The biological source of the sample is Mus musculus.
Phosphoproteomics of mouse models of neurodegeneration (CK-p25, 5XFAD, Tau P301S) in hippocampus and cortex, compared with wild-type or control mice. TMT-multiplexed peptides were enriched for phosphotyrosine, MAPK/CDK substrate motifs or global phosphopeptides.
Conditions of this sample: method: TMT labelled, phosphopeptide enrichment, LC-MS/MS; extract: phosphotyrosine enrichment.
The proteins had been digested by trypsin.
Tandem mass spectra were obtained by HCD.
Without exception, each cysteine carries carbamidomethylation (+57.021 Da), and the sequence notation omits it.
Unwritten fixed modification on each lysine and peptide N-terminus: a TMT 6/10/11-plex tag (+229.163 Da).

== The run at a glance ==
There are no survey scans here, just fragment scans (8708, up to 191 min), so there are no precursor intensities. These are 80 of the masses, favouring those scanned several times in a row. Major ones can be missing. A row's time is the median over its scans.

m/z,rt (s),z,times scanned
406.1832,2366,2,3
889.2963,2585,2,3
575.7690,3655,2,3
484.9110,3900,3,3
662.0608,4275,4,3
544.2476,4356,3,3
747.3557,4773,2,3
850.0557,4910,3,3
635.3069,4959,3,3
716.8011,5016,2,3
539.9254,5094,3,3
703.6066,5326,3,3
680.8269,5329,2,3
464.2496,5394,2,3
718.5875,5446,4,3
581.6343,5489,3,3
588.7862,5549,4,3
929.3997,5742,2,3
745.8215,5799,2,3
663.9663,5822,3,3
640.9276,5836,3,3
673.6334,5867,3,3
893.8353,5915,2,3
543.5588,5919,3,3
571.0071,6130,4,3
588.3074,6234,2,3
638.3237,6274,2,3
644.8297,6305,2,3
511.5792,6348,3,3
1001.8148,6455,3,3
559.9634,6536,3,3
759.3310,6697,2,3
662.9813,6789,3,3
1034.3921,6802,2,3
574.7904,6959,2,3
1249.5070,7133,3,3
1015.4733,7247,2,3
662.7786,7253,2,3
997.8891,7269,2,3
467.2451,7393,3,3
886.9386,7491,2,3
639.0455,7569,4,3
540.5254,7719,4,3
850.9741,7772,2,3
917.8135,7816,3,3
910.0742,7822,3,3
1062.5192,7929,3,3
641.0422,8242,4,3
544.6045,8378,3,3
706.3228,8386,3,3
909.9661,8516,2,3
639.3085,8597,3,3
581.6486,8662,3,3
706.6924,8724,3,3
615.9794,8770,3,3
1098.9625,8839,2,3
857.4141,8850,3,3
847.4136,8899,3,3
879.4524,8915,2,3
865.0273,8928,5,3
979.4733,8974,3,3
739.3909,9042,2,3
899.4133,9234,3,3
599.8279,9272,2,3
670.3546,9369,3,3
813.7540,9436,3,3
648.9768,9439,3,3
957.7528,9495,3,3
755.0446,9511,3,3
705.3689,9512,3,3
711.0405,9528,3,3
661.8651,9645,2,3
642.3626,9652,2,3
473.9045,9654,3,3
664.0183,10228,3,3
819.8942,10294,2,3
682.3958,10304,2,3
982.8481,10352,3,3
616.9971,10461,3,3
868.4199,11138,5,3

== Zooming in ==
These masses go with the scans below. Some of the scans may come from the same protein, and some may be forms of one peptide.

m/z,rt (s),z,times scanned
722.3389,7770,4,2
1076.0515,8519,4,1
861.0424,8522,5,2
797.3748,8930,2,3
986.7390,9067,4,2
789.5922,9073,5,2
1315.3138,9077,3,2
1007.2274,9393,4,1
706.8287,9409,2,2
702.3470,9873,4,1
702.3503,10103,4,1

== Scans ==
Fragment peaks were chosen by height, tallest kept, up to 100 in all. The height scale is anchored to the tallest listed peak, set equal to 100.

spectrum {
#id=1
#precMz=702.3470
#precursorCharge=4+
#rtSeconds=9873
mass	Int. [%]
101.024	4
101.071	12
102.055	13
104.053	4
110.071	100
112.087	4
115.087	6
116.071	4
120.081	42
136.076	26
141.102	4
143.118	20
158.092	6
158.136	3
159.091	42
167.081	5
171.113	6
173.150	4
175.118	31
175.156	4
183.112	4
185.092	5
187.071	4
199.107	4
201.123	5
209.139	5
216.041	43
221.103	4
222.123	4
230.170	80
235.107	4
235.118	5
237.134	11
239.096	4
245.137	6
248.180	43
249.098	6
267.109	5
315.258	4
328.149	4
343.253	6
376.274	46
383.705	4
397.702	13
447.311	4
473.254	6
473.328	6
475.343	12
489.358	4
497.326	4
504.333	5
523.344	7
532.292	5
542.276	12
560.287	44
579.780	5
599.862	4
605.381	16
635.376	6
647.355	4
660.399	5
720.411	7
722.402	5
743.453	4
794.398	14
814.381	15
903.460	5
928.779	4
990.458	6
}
Best candidate: ENSPHWEHVDLTDIY(ph)KER, low
From: Glutamate receptor ionotropic, NMDA 2B (Grin2b, Q01097), if the peptide is right
Assignments:
- imm(E), 102.06
- imm(H), 110.07
- imm(R-NH3), 112.09
- imm(Y), 136.08
- y1-NH3, 158.09
- imm(W), 159.09
- y1, 175.12
- imm(Y(ph)), 216.04
- whole tag, 230.17
- b5++, 397.70
- b2, 473.25
- a3, 532.29
- b3-H2O, 542.28
- b3, 560.29
- b5, 794.40

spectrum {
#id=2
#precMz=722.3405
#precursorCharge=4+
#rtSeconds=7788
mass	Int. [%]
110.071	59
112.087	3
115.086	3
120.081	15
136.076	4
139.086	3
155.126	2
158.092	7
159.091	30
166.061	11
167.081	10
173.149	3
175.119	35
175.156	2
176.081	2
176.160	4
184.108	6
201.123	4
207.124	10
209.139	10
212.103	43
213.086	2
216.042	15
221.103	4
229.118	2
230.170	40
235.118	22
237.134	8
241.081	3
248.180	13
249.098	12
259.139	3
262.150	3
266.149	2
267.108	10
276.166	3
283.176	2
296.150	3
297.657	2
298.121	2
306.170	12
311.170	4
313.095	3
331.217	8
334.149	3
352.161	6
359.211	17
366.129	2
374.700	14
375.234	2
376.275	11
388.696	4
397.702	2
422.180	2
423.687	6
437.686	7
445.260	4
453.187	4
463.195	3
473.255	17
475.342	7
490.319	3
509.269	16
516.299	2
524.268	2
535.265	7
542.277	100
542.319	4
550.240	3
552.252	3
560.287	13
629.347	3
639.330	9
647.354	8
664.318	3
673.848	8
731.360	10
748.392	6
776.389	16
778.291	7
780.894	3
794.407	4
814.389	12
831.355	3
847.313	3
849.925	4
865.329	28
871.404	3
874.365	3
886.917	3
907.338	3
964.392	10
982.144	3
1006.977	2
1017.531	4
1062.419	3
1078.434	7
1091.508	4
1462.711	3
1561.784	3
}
Best candidate: ENS(ph)PHWEHVDLTDIY(ph)KER, very high
From: Glutamate receptor ionotropic, NMDA 2B (Grin2b, Q01097)
Assignments:
- imm(H), 110.07
- imm(R-NH3), 112.09
- imm(Y), 136.08
- y1-NH3, 158.09
- imm(W), 159.09
- y1, 175.12
- int DL-CO, 201.12
- int PH-CO, 207.12
- int HV-CO, 209.14
- imm(Y(ph)), 216.04
- int DL, 229.12
- whole tag, 230.17
- int PH, 235.12
- int HV, 237.13
- int EH-H2O, 249.10
- int EH, 267.11
- y3++, 331.22
- int HVD, 352.16
- b1, 359.21
- b5-H3PO4++, 388.70
- b5++, 437.69
- a2, 445.26
- int HWE, 453.19
- b2, 473.26
- y5++, 509.27
- b3-H3PO4, 542.28
- int PHWE, 550.24
- int WEHV, 552.25
- b4-H3PO4, 639.33
- b9-H3PO4++, 664.32
- y8++, 673.85
- y9++, 731.36
- b5-H3PO4, 776.39
- y10++, 780.89
- b5, 874.37
- y13++, 1006.98
- y5, 1017.53
- b7-H3PO4, 1091.51

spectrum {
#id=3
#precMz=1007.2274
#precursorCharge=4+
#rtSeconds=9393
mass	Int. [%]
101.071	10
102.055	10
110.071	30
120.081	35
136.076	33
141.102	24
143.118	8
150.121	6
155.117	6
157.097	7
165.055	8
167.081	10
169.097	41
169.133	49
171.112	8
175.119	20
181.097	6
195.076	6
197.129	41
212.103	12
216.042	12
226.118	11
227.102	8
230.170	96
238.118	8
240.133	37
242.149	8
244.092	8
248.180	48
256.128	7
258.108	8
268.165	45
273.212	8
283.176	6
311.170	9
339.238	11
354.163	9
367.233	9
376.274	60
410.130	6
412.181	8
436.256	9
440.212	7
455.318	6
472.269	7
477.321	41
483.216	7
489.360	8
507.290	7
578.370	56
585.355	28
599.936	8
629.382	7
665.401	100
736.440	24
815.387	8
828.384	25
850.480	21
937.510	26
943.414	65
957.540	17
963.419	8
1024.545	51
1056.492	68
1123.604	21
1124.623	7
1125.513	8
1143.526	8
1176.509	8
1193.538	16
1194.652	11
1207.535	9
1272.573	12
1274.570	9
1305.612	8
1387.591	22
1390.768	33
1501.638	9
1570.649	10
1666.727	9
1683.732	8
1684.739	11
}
Best candidate: AGNLY(ph)DISEDNS(ph)LQELDQPAAPVAVSSNASTTK as its M+2 isotope, moderate; else AGNLY(ph)DISEDNS(ph)LQ(deam)ELDQPAAPVAVSSNASTTK as its M+1 isotope, very low; else AGNLY(ph)DISEDNS(ph)LQELDQ(deam)PAAPVAVSSNASTTK as its M+1 isotope, very low
From: Glutamate receptor ionotropic, NMDA 2B (Grin2b, Q01097)
Assignments (best match):
- imm(Q), 101.07
- imm(E), 102.06
- imm(Y), 136.08
- int PA-CO, 141.10
- int VA-CO, 143.12
- int PA, 169.10
- int PV-CO, 169.13
- int VA, 171.11
- int PV, 197.13
- imm(Y(ph)), 216.04
- int QP, 226.12
- whole tag, 230.17
- int PAA, 240.13
- int LQ, 242.15
- int DQ, 244.09
- int QE, 258.11
- int APV, 268.17
- a1, 273.21
- int PVAV, 367.23
- y1, 376.27
- int DQPA, 412.18
- int PAAPV, 436.26
- b3, 472.27
- y2, 477.32
- int PAAPVA, 507.29
- y3, 578.37
- b4, 585.36
- y4, 665.40
- y5, 736.44
- b5, 828.38
- y6, 850.48
- y7, 937.51
- b6, 943.41
- y8, 1024.55
- b7, 1056.49
- y9, 1123.60
- b8-H2O, 1125.51
- b8, 1143.53
- y10, 1194.65
- b9, 1272.57
- b10, 1387.59
- y12, 1390.77
- b11, 1501.64
- b12-H3PO4, 1570.65
- b13-H3PO4, 1683.73
- b13-H3PO4 13C, 1684.74

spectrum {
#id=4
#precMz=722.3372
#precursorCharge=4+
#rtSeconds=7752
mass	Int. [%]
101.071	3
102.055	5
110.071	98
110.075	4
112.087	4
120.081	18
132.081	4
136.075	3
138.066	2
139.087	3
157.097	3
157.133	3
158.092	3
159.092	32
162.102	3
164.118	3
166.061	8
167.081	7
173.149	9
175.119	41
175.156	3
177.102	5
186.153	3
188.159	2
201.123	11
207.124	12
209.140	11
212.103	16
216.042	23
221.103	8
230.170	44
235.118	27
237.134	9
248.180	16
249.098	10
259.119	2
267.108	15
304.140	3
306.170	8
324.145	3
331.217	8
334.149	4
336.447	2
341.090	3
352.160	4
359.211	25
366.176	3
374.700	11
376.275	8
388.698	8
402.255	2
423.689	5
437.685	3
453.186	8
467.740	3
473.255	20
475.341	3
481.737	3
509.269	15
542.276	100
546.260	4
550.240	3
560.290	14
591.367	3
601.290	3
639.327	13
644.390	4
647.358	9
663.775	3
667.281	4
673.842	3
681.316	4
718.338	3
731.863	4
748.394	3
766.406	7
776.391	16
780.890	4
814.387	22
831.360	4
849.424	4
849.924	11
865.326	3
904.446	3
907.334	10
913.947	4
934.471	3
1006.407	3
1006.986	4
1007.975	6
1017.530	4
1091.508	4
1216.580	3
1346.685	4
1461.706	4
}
The same precursor as scan 2. Shared peaks include scan 2's b5++, y1, y3++, y5, y5++, y8++, y10++ and y13++.
Best candidate: ENS(ph)PHWEHVDLTDIY(ph)KER, very high
From: Glutamate receptor ionotropic, NMDA 2B (Grin2b, Q01097)
Assignments:
- imm(E), 102.06
- imm(H), 110.07
- imm(R-NH3), 112.09
- imm(Y), 136.08
- y1-NH3, 158.09
- imm(W), 159.09
- y1, 175.12
- int PH-CO, 207.12
- int HV-CO, 209.14
- imm(Y(ph)), 216.04
- whole tag, 230.17
- int PH, 235.12
- int HV, 237.13
- int EH-H2O, 249.10
- int EH, 267.11
- int HW, 324.15
- y3++, 331.22
- int HVD, 352.16
- b1, 359.21
- int EHV, 366.18
- b5-H3PO4++, 388.70
- b5++, 437.69
- int HWE, 453.19
- b2, 473.26
- b6-H3PO4++, 481.74
- y5++, 509.27
- b3-H3PO4, 542.28
- b7-H3PO4++, 546.26
- int PHWE, 550.24
- int Y(ph)K, 601.29
- b4-H3PO4, 639.33
- y3-NH3, 644.39
- b8++, 663.78
- y8++, 673.84
- b5-H3PO4, 776.39
- y10++, 780.89
- y11++, 849.42
- y4, 904.45
- y12++, 913.95
- y13++, 1006.99
- y5, 1017.53
- b7-H3PO4, 1091.51
- y7-NH3, 1216.58
- y8, 1346.69
- y9, 1461.71

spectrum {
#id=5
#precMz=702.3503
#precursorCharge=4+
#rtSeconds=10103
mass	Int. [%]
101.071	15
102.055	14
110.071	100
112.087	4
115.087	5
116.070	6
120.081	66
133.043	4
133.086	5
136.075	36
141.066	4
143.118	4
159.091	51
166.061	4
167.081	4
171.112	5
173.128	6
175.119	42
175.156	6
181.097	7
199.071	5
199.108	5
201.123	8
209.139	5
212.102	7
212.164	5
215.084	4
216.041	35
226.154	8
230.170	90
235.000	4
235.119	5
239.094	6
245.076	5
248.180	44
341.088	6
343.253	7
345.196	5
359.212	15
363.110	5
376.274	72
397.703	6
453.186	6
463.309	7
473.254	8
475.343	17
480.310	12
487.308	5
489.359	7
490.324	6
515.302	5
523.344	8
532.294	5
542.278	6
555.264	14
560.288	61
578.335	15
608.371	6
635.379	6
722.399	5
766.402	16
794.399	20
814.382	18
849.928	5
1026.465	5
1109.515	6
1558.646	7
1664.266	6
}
Against scan 4, this peptide measures about 79.95 Da lighter. Shared peaks include that scan's b1, b2 and y1. Shifted by that mass, divided by the ion's charge: that scan's b5++ to 397.70.
Best candidate: ENSPHWEHVDLTDIY(ph)KER, high
From: Glutamate receptor ionotropic, NMDA 2B (Grin2b, Q01097)
Assignments:
- imm(E), 102.06
- imm(H), 110.07
- imm(R-NH3), 112.09
- imm(Y), 136.08
- imm(W), 159.09
- y1, 175.12
- imm(Y(ph)), 216.04
- whole tag, 230.17
- b1, 359.21
- b5++, 397.70
- int HWE, 453.19
- b2, 473.25
- a3, 532.29
- b3-H2O, 542.28
- b7++, 555.26
- b3, 560.29
- a5, 766.40
- b5, 794.40
- b7, 1109.52

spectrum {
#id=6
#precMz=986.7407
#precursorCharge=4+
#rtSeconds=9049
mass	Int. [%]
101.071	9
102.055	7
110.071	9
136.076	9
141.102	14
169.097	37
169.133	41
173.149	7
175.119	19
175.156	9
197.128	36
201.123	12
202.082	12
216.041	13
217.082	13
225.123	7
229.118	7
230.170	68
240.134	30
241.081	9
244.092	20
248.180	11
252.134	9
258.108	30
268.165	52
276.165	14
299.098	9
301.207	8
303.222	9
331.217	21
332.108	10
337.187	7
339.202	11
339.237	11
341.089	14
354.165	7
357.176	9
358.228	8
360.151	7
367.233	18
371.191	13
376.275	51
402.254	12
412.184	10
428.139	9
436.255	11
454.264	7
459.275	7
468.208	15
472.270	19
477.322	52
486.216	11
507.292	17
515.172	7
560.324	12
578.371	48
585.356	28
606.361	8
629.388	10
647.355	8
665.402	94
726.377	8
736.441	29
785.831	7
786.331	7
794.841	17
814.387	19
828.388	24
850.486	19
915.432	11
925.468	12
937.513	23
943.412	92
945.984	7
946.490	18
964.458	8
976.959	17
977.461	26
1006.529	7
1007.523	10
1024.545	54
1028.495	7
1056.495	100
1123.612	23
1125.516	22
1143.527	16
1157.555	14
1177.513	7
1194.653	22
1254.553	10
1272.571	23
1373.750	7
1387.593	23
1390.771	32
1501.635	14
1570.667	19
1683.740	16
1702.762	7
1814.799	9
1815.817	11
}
Best candidate: AGNLY(ph)DISEDNSLQELDQPAAPVAVSSNASTTK, very high
From: Glutamate receptor ionotropic, NMDA 2B (Grin2b, Q01097)
Assignments:
- imm(Q), 101.07
- imm(E), 102.06
- imm(Y), 136.08
- int PA-CO, 141.10
- int PA, 169.10
- int PV-CO, 169.13
- int PV, 197.13
- int IS, 201.12
- int NS, 202.08
- imm(Y(ph)), 216.04
- int SE, 217.08
- int DI, 229.12
- whole tag, 230.17
- int PAA, 240.13
- int DQ, 244.09
- int QE, 258.11
- int APV, 268.17
- b1, 301.21
- int SED, 332.11
- int PAAP, 337.19
- int AAPV, 339.20
- int LDQ, 357.18
- b2, 358.23
- int SSNA, 360.15
- int PVAV, 367.23
- int LQE, 371.19
- y1, 376.28
- int DQPA, 412.18
- int PAAPV, 436.26
- b3-H2O, 454.26
- b3, 472.27
- y2, 477.32
- int QELD, 486.22
- int PAAPVA, 507.29
- y3, 578.37
- b4, 585.36
- y4, 665.40
- y5, 736.44
- b5, 828.39
- y6, 850.49
- y7, 937.51
- b6, 943.41
- y8-H2O, 1006.53
- y8-NH3, 1007.52
- y8, 1024.55
- a7, 1028.50
- b7, 1056.50
- y9, 1123.61
- b8-H2O, 1125.52
- b8, 1143.53
- y10, 1194.65
- b9-H2O, 1254.55
- b9, 1272.57
- y12-NH3, 1373.75
- b10, 1387.59
- y12, 1390.77
- b11, 1501.64
- b12-H2O, 1570.67
- b13-H2O, 1683.74

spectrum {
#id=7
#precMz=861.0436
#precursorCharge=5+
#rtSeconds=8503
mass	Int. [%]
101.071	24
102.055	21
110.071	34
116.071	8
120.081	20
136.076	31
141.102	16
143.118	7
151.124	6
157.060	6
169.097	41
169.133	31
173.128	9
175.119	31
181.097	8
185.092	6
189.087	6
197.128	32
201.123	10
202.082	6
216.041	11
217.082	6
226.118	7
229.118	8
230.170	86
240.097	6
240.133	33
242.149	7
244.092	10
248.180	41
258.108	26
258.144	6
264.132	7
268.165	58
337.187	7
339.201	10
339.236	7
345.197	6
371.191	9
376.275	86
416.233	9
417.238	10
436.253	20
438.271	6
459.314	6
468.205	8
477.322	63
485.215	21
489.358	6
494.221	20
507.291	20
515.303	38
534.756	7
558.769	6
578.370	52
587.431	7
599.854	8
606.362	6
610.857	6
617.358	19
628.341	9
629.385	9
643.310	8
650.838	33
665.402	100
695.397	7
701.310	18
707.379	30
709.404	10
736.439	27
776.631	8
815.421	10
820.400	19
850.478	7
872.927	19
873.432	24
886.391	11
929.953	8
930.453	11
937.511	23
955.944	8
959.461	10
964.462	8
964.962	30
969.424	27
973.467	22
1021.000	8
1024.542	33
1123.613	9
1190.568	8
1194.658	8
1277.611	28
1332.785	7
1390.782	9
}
Compared with scan 6, this peptide measures about 357.25 Da heavier. The peaks in common include that scan's y4, y5, y6, y7, y8, y9, y10 and y12.
Best candidate: KAGNLY(ph)DISEDNSLQELDQPAAPVAVSSNASTTK, very high
From: Glutamate receptor ionotropic, NMDA 2B (Grin2b, Q01097)
Assignments:
- imm(Q), 101.07
- imm(E), 102.06
- imm(Y), 136.08
- imm(Y(ph)), 216.04
- whole tag, 230.17
- int PAA, 240.13
- int AVS, 258.14
- int APV, 268.17
- int PAAP, 337.19
- int AAPV, 339.20
- int LQE, 371.19
- y1, 376.28
- int PAAPV, 436.25
- y2-H2O, 459.31
- y2, 477.32
- int PAAPVA, 507.29
- y3, 578.37
- b1, 587.43
- b7++, 650.84
- y4, 665.40
- b8++, 707.38
- y5, 736.44
- b10++, 815.42
- y6, 850.48
- b11++, 872.93
- b11++ 13C, 873.43
- b12++, 929.95
- b12++ 13C, 930.45
- y7, 937.51
- b13-H2O++, 964.46
- b13-NH3++, 964.96
- b13++, 973.47
- b14-H2O++, 1021.00
- y8, 1024.54
- y9, 1123.61
- y10, 1194.66
- y12, 1390.78

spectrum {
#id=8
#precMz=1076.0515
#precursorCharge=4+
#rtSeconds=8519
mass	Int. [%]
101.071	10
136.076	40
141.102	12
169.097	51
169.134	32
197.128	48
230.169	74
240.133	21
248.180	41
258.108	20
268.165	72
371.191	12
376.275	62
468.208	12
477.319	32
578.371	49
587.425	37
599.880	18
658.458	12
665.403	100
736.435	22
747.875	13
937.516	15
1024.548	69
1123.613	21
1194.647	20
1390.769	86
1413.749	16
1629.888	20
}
The same neutral mass as scan 7, at another charge and at about the same time. The peaks in common include that scan's y3, y4, y5, y7, y8, y9, y10 and y12.
Best candidate: KAGNLY(ph)DISEDNSLQELDQPAAPVAVSSNASTTK, moderate; else KAGNLYDIS(ph)EDNSLQELDQPAAPVAVSSNASTTK, very low; else KAGNLYDISEDNS(ph)LQELDQPAAPVAVSSNASTTK, very low
From: Glutamate receptor ionotropic, NMDA 2B (Grin2b, Q01097)
Assignments (best match):
- imm(Q), 101.07
- imm(Y), 136.08
- int PA-CO, 141.10
- int PA, 169.10
- int PV-CO, 169.13
- int PV, 197.13
- whole tag, 230.17
- int PAA, 240.13
- int QE, 258.11
- int APV, 268.17
- int LQE, 371.19
- y1, 376.28
- y2, 477.32
- y3, 578.37
- b1, 587.43
- b2, 658.46
- y4, 665.40
- y5, 736.44
- y7, 937.52
- y8, 1024.55
- y9, 1123.61
- y10, 1194.65
- y12, 1390.77
- b8, 1413.75
- y15, 1629.89

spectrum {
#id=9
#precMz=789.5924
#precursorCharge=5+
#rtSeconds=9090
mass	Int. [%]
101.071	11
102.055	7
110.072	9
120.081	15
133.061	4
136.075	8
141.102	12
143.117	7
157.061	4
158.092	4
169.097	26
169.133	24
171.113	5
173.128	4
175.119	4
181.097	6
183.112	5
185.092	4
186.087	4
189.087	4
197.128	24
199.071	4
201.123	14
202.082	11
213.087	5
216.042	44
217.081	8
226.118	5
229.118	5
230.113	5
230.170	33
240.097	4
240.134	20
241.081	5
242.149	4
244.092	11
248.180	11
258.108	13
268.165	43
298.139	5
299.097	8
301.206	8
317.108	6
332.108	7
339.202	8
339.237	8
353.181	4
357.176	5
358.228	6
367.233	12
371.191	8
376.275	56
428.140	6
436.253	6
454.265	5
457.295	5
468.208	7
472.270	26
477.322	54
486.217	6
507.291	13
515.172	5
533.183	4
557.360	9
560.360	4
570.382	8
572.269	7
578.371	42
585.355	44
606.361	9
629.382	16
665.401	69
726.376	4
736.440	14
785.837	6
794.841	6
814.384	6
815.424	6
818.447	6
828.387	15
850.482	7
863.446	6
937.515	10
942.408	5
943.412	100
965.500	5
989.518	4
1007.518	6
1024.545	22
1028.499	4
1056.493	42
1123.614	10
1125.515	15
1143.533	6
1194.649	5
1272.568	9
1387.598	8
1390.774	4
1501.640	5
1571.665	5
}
The same neutral mass as scan 6, in a different charge state. Recurring here: that scan's y4, y5, y6, y7, y8, y9, y10 and y12.
Best candidate: AGNLY(ph)DISEDNSLQELDQPAAPVAVSSNASTTK, very high
From: Glutamate receptor ionotropic, NMDA 2B (Grin2b, Q01097)
Assignments:
- imm(Q), 101.07
- imm(E), 102.06
- imm(Y), 136.08
- int PA-CO, 141.10
- int VA-CO, 143.12
- int NA-CO, 158.09
- int PA, 169.10
- int PV-CO, 169.13
- int VA, 171.11
- int IS-CO, 173.13
- int IS-H2O, 183.11
- int NA, 186.09
- int ST, 189.09
- int PV, 197.13
- int SE-H2O, 199.07
- int IS, 201.12
- int NS, 202.08
- imm(Y(ph)), 216.04
- int SE, 217.08
- int QP, 226.12
- int DI, 229.12
- int QE-CO, 230.11
- whole tag, 230.17
- int QE-H2O, 240.10
- int PAA, 240.13
- int LQ, 242.15
- int DQ, 244.09
- int QE, 258.11
- int APV, 268.17
- int DNS-H2O, 299.10
- b1, 301.21
- int DNS, 317.11
- int SED, 332.11
- int AAPV, 339.20
- int LQE-H2O, 353.18
- int LDQ, 357.18
- b2, 358.23
- int PVAV, 367.23
- int LQE, 371.19
- y1, 376.28
- int PAAPV, 436.25
- b3-H2O, 454.27
- b3, 472.27
- y2, 477.32
- int QELD, 486.22
- int PAAPVA, 507.29
- a4, 557.36
- y3-H2O, 560.36
- y3, 578.37
- b4, 585.36
- y4, 665.40
- y5, 736.44
- b5, 828.39
- y6, 850.48
- y7, 937.52
- b6, 943.41
- y8-NH3, 1007.52
- y8, 1024.55
- a7, 1028.50
- b7, 1056.49
- y9, 1123.61
- b8-H2O, 1125.52
- b8, 1143.53
- y10, 1194.65
- b9, 1272.57
- b10, 1387.60
- y12, 1390.77
- b11, 1501.64

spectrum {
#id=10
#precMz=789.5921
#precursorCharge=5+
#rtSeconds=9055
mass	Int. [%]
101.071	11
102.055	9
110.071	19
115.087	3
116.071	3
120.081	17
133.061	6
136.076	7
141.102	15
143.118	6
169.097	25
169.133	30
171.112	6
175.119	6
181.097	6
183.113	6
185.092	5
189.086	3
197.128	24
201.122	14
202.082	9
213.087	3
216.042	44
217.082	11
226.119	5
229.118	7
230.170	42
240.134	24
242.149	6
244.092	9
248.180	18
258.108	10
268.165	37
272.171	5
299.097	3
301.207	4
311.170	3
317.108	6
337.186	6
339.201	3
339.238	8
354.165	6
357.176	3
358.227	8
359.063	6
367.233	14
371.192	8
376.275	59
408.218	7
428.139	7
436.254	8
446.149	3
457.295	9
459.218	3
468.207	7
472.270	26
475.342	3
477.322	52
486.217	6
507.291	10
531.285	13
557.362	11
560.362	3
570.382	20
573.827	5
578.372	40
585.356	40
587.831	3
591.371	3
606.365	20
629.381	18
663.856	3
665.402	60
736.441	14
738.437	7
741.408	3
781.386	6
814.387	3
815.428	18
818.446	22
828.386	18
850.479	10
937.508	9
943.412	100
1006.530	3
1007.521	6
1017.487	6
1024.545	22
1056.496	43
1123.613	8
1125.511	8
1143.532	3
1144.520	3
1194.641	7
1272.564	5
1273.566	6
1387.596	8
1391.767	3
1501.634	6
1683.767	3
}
The same precursor as scan 9. The peaks in common include that scan's y3, y4, y5, y6, y7, y8, y9 and y10.
Best candidate: AGNLY(ph)DISEDNSLQELDQPAAPVAVSSNASTTK, very high
From: Glutamate receptor ionotropic, NMDA 2B (Grin2b, Q01097)
Assignments:
- imm(Q), 101.07
- imm(E), 102.06
- imm(Y), 136.08
- int PA-CO, 141.10
- int VA-CO, 143.12
- int PA, 169.10
- int PV-CO, 169.13
- int VA, 171.11
- int IS-H2O, 183.11
- int ST, 189.09
- int PV, 197.13
- int IS, 201.12
- int NS, 202.08
- imm(Y(ph)), 216.04
- int SE, 217.08
- int QP, 226.12
- int DI, 229.12
- whole tag, 230.17
- int PAA, 240.13
- int LQ, 242.15
- int DQ, 244.09
- int QE, 258.11
- int APV, 268.17
- int DNS-H2O, 299.10
- b1, 301.21
- int DNS, 317.11
- int PAAP, 337.19
- int AAPV, 339.20
- int LDQ, 357.18
- b2, 358.23
- int Y(ph)D, 359.06
- int PVAV, 367.23
- int LQE, 371.19
- y1, 376.28
- int PAAPV, 436.25
- int SEDN, 446.15
- b3, 472.27
- y2, 477.32
- int QELD, 486.22
- int PAAPVA, 507.29
- a4, 557.36
- y3-H2O, 560.36
- y3, 578.37
- b4, 585.36
- y4, 665.40
- y5, 736.44
- b5, 828.39
- y6, 850.48
- y7, 937.51
- b6, 943.41
- y8-H2O, 1006.53
- y8-NH3, 1007.52
- y8, 1024.55
- b7, 1056.50
- y9, 1123.61
- b8-H2O, 1125.51
- b8, 1143.53
- y10, 1194.64
- b9, 1272.56
- b9 13C, 1273.57
- b10, 1387.60
- b11, 1501.63

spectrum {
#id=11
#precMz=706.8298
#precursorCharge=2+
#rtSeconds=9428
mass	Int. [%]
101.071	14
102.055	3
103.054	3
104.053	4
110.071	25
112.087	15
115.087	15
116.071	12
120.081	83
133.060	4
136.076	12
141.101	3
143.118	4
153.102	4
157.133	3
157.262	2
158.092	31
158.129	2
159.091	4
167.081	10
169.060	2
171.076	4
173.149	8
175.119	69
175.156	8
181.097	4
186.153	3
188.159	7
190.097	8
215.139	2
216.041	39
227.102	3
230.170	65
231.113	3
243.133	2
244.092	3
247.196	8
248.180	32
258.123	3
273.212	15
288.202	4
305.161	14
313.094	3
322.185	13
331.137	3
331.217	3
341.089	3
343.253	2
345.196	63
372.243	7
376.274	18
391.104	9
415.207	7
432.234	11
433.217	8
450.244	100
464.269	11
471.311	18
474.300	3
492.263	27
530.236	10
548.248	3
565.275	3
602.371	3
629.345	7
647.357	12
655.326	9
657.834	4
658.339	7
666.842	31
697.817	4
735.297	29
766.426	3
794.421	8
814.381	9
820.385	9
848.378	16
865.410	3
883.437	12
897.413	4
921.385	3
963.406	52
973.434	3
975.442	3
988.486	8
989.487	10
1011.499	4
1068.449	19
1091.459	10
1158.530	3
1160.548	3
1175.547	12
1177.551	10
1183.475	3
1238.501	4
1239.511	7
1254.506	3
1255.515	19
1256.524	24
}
Best candidate: DFY(ph)LDQFR, very high
From: Glutamate receptor ionotropic, NMDA 2B (Grin2b, Q01097)
Assignments:
- imm(Q), 101.07
- imm(R-NH3), 112.09
- imm(F), 120.08
- imm(Y), 136.08
- y1-NH3, 158.09
- y1, 175.12
- imm(Y(ph)), 216.04
- whole tag, 230.17
- int DQ, 244.09
- y2-NH3, 305.16
- y2, 322.19
- b1, 345.20
- int FY(ph), 391.10
- y3-H2O, 432.23
- y3-NH3, 433.22
- y3, 450.24
- a2, 464.27
- b2, 492.26
- y4-NH3, 548.25
- y4, 565.28
- parent-H3PO4++, 657.83
- parent-H3PO4++ 13C, 658.34
- parent-H2O++, 697.82
- b3, 735.30
- a4, 820.39
- b4, 848.38
- y6, 921.39
- b5, 963.41
- y7, 1068.45
- b6, 1091.46

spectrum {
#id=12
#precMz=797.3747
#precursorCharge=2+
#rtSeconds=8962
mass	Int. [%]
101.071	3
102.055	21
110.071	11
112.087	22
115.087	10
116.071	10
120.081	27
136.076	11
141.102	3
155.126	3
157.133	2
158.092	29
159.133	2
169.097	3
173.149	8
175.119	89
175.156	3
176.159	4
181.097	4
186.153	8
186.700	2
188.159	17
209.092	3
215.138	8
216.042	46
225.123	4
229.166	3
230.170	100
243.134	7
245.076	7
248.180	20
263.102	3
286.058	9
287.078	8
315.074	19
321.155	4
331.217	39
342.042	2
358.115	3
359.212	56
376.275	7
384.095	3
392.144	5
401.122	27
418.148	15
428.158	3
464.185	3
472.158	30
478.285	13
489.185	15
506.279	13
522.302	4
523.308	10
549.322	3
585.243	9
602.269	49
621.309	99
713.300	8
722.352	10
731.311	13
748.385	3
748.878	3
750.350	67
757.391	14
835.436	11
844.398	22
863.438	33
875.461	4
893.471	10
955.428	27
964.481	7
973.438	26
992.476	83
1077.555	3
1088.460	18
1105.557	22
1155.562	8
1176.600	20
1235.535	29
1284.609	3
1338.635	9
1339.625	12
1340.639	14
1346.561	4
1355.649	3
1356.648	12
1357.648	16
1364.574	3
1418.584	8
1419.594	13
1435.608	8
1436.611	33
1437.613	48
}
Best candidate: EFDEIELAY(ph)R, very high
From: Glutamate receptor ionotropic, NMDA 2B (Grin2b, Q01097)
Assignments:
- imm(E), 102.06
- imm(R-NH3), 112.09
- imm(F), 120.08
- imm(Y), 136.08
- y1-NH3, 158.09
- y1, 175.12
- int EI-CO, 215.14
- imm(Y(ph)), 216.04
- int EI-H2O, 225.12
- whole tag, 230.17
- int EI, 243.13
- int DE, 245.08
- int FD, 263.10
- int AY(ph)-CO, 287.08
- int AY(ph), 315.07
- a1, 331.22
- b1, 359.21
- int FDE, 392.14
- y2-NH3, 401.12
- y2, 418.15
- int LAY(ph), 428.16
- y3-NH3, 472.16
- a2, 478.29
- y3, 489.19
- b2, 506.28
- y4-NH3, 585.24
- y4, 602.27
- b3, 621.31
- y5-H2O, 713.30
- a4, 722.35
- y5, 731.31
- parent-H3PO4++, 748.39
- b4, 750.35
- a5, 835.44
- y6, 844.40
- b5, 863.44
- y7-H2O, 955.43
- a6, 964.48
- y7, 973.44
- b6, 992.48
- y8, 1088.46
- b7, 1105.56
- b8, 1176.60
- y9, 1235.54

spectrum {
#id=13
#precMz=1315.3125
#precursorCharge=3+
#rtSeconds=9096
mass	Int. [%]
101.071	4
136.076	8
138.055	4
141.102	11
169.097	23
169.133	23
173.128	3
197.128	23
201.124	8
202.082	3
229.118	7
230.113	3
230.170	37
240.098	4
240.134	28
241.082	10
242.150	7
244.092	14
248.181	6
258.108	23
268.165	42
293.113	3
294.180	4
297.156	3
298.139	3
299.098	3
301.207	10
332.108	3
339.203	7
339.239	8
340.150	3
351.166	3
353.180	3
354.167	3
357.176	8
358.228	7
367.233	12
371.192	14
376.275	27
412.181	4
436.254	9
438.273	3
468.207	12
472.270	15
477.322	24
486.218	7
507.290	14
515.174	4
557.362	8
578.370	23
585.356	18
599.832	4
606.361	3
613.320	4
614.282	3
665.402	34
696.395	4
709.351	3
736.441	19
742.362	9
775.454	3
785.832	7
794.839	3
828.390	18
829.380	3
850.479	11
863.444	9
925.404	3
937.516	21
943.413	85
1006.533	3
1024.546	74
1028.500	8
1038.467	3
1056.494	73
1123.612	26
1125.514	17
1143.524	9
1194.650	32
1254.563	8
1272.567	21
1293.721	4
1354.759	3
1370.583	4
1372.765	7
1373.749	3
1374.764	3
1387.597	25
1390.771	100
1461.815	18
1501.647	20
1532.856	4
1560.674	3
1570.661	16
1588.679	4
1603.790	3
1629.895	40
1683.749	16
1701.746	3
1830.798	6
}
The same neutral mass as scan 10, at another charge. Shared peaks include that scan's y3, y4, y5, y6, y7, y8, y9 and y10.
Best candidate: AGNLY(ph)DISEDNSLQELDQPAAPVAVSSNASTTK, very high
From: Glutamate receptor ionotropic, NMDA 2B (Grin2b, Q01097)
Assignments:
- imm(Q), 101.07
- imm(Y), 136.08
- int PA-CO, 141.10
- int PA, 169.10
- int PV-CO, 169.13
- int IS-CO, 173.13
- int PV, 197.13
- int IS, 201.12
- int NS, 202.08
- int DI, 229.12
- int QE-CO, 230.11
- whole tag, 230.17
- int QE-H2O, 240.10
- int PAA, 240.13
- int LQ, 242.15
- int DQ, 244.09
- int QE, 258.11
- int APV, 268.17
- int QPA, 297.16
- b1, 301.21
- int SED, 332.11
- int AAPV, 339.20
- int LQE-H2O, 353.18
- int LDQ, 357.18
- b2, 358.23
- int PVAV, 367.23
- int LQE, 371.19
- y1, 376.28
- int DQPA, 412.18
- int PAAPV, 436.25
- b3, 472.27
- y2, 477.32
- int QELD, 486.22
- int PAAPVA, 507.29
- a4, 557.36
- y3, 578.37
- b4, 585.36
- y4, 665.40
- y5, 736.44
- b5, 828.39
- y6, 850.48
- b6-H2O, 925.40
- y7, 937.52
- b6, 943.41
- y8-H2O, 1006.53
- y8, 1024.55
- a7, 1028.50
- b7, 1056.49
- y9, 1123.61
- b8-H2O, 1125.51
- b8, 1143.52
- y10, 1194.65
- b9-H2O, 1254.56
- b9, 1272.57
- y11, 1293.72
- b10-NH3, 1370.58
- y12-H2O, 1372.77
- y12-NH3, 1373.75
- y12-NH3 13C, 1374.76
- b10, 1387.60
- y12, 1390.77
- y13, 1461.82
- b11, 1501.65
- y14, 1532.86
- a12, 1560.67
- b12-H2O, 1570.66
- b12, 1588.68
- y15, 1629.90
- b13-H2O, 1683.75
- b13, 1701.75

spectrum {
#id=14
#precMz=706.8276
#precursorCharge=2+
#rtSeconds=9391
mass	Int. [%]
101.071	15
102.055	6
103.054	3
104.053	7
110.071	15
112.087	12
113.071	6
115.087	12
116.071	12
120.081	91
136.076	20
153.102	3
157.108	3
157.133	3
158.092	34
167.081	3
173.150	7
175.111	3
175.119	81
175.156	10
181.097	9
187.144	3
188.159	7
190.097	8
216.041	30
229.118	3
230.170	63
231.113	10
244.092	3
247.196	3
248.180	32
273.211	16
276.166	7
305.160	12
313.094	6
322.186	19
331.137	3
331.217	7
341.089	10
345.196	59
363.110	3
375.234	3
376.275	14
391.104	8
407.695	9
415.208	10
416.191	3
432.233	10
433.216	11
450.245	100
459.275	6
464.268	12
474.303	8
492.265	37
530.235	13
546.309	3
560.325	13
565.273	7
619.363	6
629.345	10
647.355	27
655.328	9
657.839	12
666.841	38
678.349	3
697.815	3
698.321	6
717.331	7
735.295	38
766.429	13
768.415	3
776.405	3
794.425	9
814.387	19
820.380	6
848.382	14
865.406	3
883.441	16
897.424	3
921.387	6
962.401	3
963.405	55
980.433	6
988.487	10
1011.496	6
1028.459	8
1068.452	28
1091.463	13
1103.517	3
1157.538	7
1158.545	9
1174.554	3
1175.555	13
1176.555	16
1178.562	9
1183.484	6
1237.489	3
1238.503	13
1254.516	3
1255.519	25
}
The same precursor as scan 11. Recurring here: that scan's b5, b6, y1, y2, y3, y4, y6 and y7.
Best candidate: DFY(ph)LDQFR, very high
From: Glutamate receptor ionotropic, NMDA 2B (Grin2b, Q01097)
Assignments:
- imm(Q), 101.07
- imm(R-NH3), 112.09
- imm(F), 120.08
- imm(Y), 136.08
- y1-H2O, 157.11
- y1-NH3, 158.09
- y1, 175.12
- imm(Y(ph)), 216.04
- int LD, 229.12
- whole tag, 230.17
- int DQ, 244.09
- y2-NH3, 305.16
- y2, 322.19
- b1, 345.20
- int FY(ph)-CO, 363.11
- int FY(ph), 391.10
- y3-H2O, 432.23
- y3-NH3, 433.22
- y3, 450.25
- a2, 464.27
- b2, 492.27
- y4, 565.27
- parent-H3PO4++, 657.84
- y5, 678.35
- parent-H2O++, 697.82
- b3, 735.30
- a4, 820.38
- b4, 848.38
- y6, 921.39
- b5, 963.41
- y7, 1068.45
- b6, 1091.46

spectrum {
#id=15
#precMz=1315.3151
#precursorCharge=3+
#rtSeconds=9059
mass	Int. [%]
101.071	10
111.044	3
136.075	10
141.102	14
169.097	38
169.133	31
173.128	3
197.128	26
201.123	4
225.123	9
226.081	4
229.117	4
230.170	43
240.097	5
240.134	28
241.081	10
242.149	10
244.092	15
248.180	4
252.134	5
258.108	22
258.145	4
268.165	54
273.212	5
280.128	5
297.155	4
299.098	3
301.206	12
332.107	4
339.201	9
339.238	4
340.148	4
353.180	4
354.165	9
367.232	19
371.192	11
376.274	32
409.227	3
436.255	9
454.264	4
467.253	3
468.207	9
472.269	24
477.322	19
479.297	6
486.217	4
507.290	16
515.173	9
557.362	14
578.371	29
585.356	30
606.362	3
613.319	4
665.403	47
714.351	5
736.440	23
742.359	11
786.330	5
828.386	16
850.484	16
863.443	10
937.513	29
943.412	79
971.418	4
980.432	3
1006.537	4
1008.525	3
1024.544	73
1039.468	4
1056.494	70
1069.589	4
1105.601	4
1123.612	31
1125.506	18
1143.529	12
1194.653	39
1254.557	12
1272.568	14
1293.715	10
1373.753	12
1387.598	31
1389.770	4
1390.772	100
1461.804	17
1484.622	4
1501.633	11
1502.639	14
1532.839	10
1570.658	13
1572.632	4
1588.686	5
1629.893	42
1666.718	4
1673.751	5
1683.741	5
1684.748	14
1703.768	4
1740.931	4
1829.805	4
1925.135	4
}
Same neutral mass as scan 10, in a different charge state and at about the same time. Shared peaks include that scan's y3, y4, y5, y6, y7, y8, y9 and y10.
Best candidate: AGNLY(ph)DISEDNSLQELDQPAAPVAVSSNASTTK, very high
From: Glutamate receptor ionotropic, NMDA 2B (Grin2b, Q01097)
Assignments:
- imm(Q), 101.07
- imm(Y), 136.08
- int PA-CO, 141.10
- int PA, 169.10
- int PV-CO, 169.13
- int IS-CO, 173.13
- int PV, 197.13
- int IS, 201.12
- int DI, 229.12
- whole tag, 230.17
- int QE-H2O, 240.10
- int PAA, 240.13
- int LQ, 242.15
- int DQ, 244.09
- int QE, 258.11
- int AVS, 258.15
- int APV, 268.17
- a1, 273.21
- int QPA, 297.16
- b1, 301.21
- int SED, 332.11
- int AAPV, 339.20
- int LQE-H2O, 353.18
- int PVAV, 367.23
- int LQE, 371.19
- y1, 376.27
- int PAAPV, 436.26
- b3-H2O, 454.26
- b3, 472.27
- y2, 477.32
- int QELD, 486.22
- int PAAPVA, 507.29
- a4, 557.36
- y3, 578.37
- b4, 585.36
- y4, 665.40
- y5, 736.44
- b5, 828.39
- y6, 850.48
- y7, 937.51
- b6, 943.41
- y8-H2O, 1006.54
- y8, 1024.54
- b7-NH3, 1039.47
- b7, 1056.49
- y9-H2O, 1105.60
- y9, 1123.61
- b8-H2O, 1125.51
- b8, 1143.53
- y10, 1194.65
- b9-H2O, 1254.56
- b9, 1272.57
- y11, 1293.72
- y12-NH3, 1373.75
- b10, 1387.60
- y12, 1390.77
- y13, 1461.80
- b11-NH3, 1484.62
- b11, 1501.63
- b11 13C, 1502.64
- y14, 1532.84
- b12-H2O, 1570.66
- b12, 1588.69
- y15, 1629.89
- b13-H2O, 1683.74
- b13-NH3, 1684.75
- y16-NH3, 1740.93
- b14, 1829.81

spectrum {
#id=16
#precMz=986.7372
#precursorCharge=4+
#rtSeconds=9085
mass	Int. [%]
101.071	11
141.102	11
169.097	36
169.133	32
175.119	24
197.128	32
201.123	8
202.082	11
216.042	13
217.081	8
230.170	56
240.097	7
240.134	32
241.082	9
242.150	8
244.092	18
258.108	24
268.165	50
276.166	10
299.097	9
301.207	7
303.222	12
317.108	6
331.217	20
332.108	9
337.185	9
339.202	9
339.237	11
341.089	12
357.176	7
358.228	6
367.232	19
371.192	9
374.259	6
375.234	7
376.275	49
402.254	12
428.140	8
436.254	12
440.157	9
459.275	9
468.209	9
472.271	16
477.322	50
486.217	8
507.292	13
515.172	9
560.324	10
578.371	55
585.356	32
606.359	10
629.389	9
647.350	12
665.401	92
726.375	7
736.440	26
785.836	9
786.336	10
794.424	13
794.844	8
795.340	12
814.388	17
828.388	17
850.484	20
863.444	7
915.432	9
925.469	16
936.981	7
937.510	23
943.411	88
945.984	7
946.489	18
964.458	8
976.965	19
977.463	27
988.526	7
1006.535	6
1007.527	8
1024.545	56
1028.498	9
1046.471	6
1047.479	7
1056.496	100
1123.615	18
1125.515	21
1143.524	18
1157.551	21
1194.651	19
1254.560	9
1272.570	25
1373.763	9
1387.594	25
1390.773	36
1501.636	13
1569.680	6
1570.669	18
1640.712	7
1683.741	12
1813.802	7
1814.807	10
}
Same neutral mass as scan 15, at another charge and at about the same time. Shared peaks include scan 15's y4, y5, y6, y7, y8, y9, y10 and y12.
Best candidate: AGNLY(ph)DISEDNSLQELDQPAAPVAVSSNASTTK, very high
From: Glutamate receptor ionotropic, NMDA 2B (Grin2b, Q01097)
Assignments:
- imm(Q), 101.07
- int PA-CO, 141.10
- int PA, 169.10
- int PV-CO, 169.13
- int PV, 197.13
- int IS, 201.12
- int NS, 202.08
- imm(Y(ph)), 216.04
- int SE, 217.08
- whole tag, 230.17
- int QE-H2O, 240.10
- int PAA, 240.13
- int LQ, 242.15
- int DQ, 244.09
- int QE, 258.11
- int APV, 268.17
- int DNS-H2O, 299.10
- b1, 301.21
- int DNS, 317.11
- int SED, 332.11
- int PAAP, 337.19
- int AAPV, 339.20
- int LDQ, 357.18
- b2, 358.23
- int PVAV, 367.23
- int LQE, 371.19
- y1, 376.28
- int PAAPV, 436.25
- b3, 472.27
- y2, 477.32
- int QELD, 486.22
- int PAAPVA, 507.29
- y3, 578.37
- b4, 585.36
- y4, 665.40
- y5, 736.44
- b5, 828.39
- y6, 850.48
- y7, 937.51
- b6, 943.41
- y8-H2O, 1006.54
- y8-NH3, 1007.53
- y8, 1024.55
- a7, 1028.50
- b7, 1056.50
- y9, 1123.62
- b8-H2O, 1125.52
- b8, 1143.52
- y10, 1194.65
- b9-H2O, 1254.56
- b9, 1272.57
- b10, 1387.59
- y12, 1390.77
- b11, 1501.64
- b12-H2O, 1570.67
- b13-H2O, 1683.74

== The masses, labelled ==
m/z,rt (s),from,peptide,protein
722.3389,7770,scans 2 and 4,ENS(ph)PHWEHVDLTDIY(ph)KER,Grin2b
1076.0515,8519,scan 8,KAGNLY(ph)DISEDNSLQELDQPAAPVAVSSNASTTK (site uncertain),Grin2b
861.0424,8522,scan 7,KAGNLY(ph)DISEDNSLQELDQPAAPVAVSSNASTTK,Grin2b
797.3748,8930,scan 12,EFDEIELAY(ph)R,Grin2b
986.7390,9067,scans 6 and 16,AGNLY(ph)DISEDNSLQELDQPAAPVAVSSNASTTK,Grin2b
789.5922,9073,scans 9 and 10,AGNLY(ph)DISEDNSLQELDQPAAPVAVSSNASTTK,Grin2b
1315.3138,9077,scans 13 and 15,AGNLY(ph)DISEDNSLQELDQPAAPVAVSSNASTTK,Grin2b
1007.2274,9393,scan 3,AGNLY(ph)DISEDNS(ph)LQELDQPAAPVAVSSNASTTK as its M+2 isotope (uncertain),Grin2b
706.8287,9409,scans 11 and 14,DFY(ph)LDQFR,Grin2b
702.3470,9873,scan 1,ENSPHWEHVDLTDIY(ph)KER (uncertain),"Grin2b, if the peptide is right"
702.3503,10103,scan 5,ENSPHWEHVDLTDIY(ph)KER,Grin2b

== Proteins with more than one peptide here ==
- Scans 2, 3, 4, 5, 6, 7, 8, 9, 10, 11, 12, 13, 14, 15 and 16: 5 peptides of Glutamate receptor ionotropic, NMDA 2B (Grin2b, Q01097). These scans cover residues 1101-1110, 1131-1138, 1141-1158 and 1247-1280 of its 1482 residues. Scan 1 may belong here too.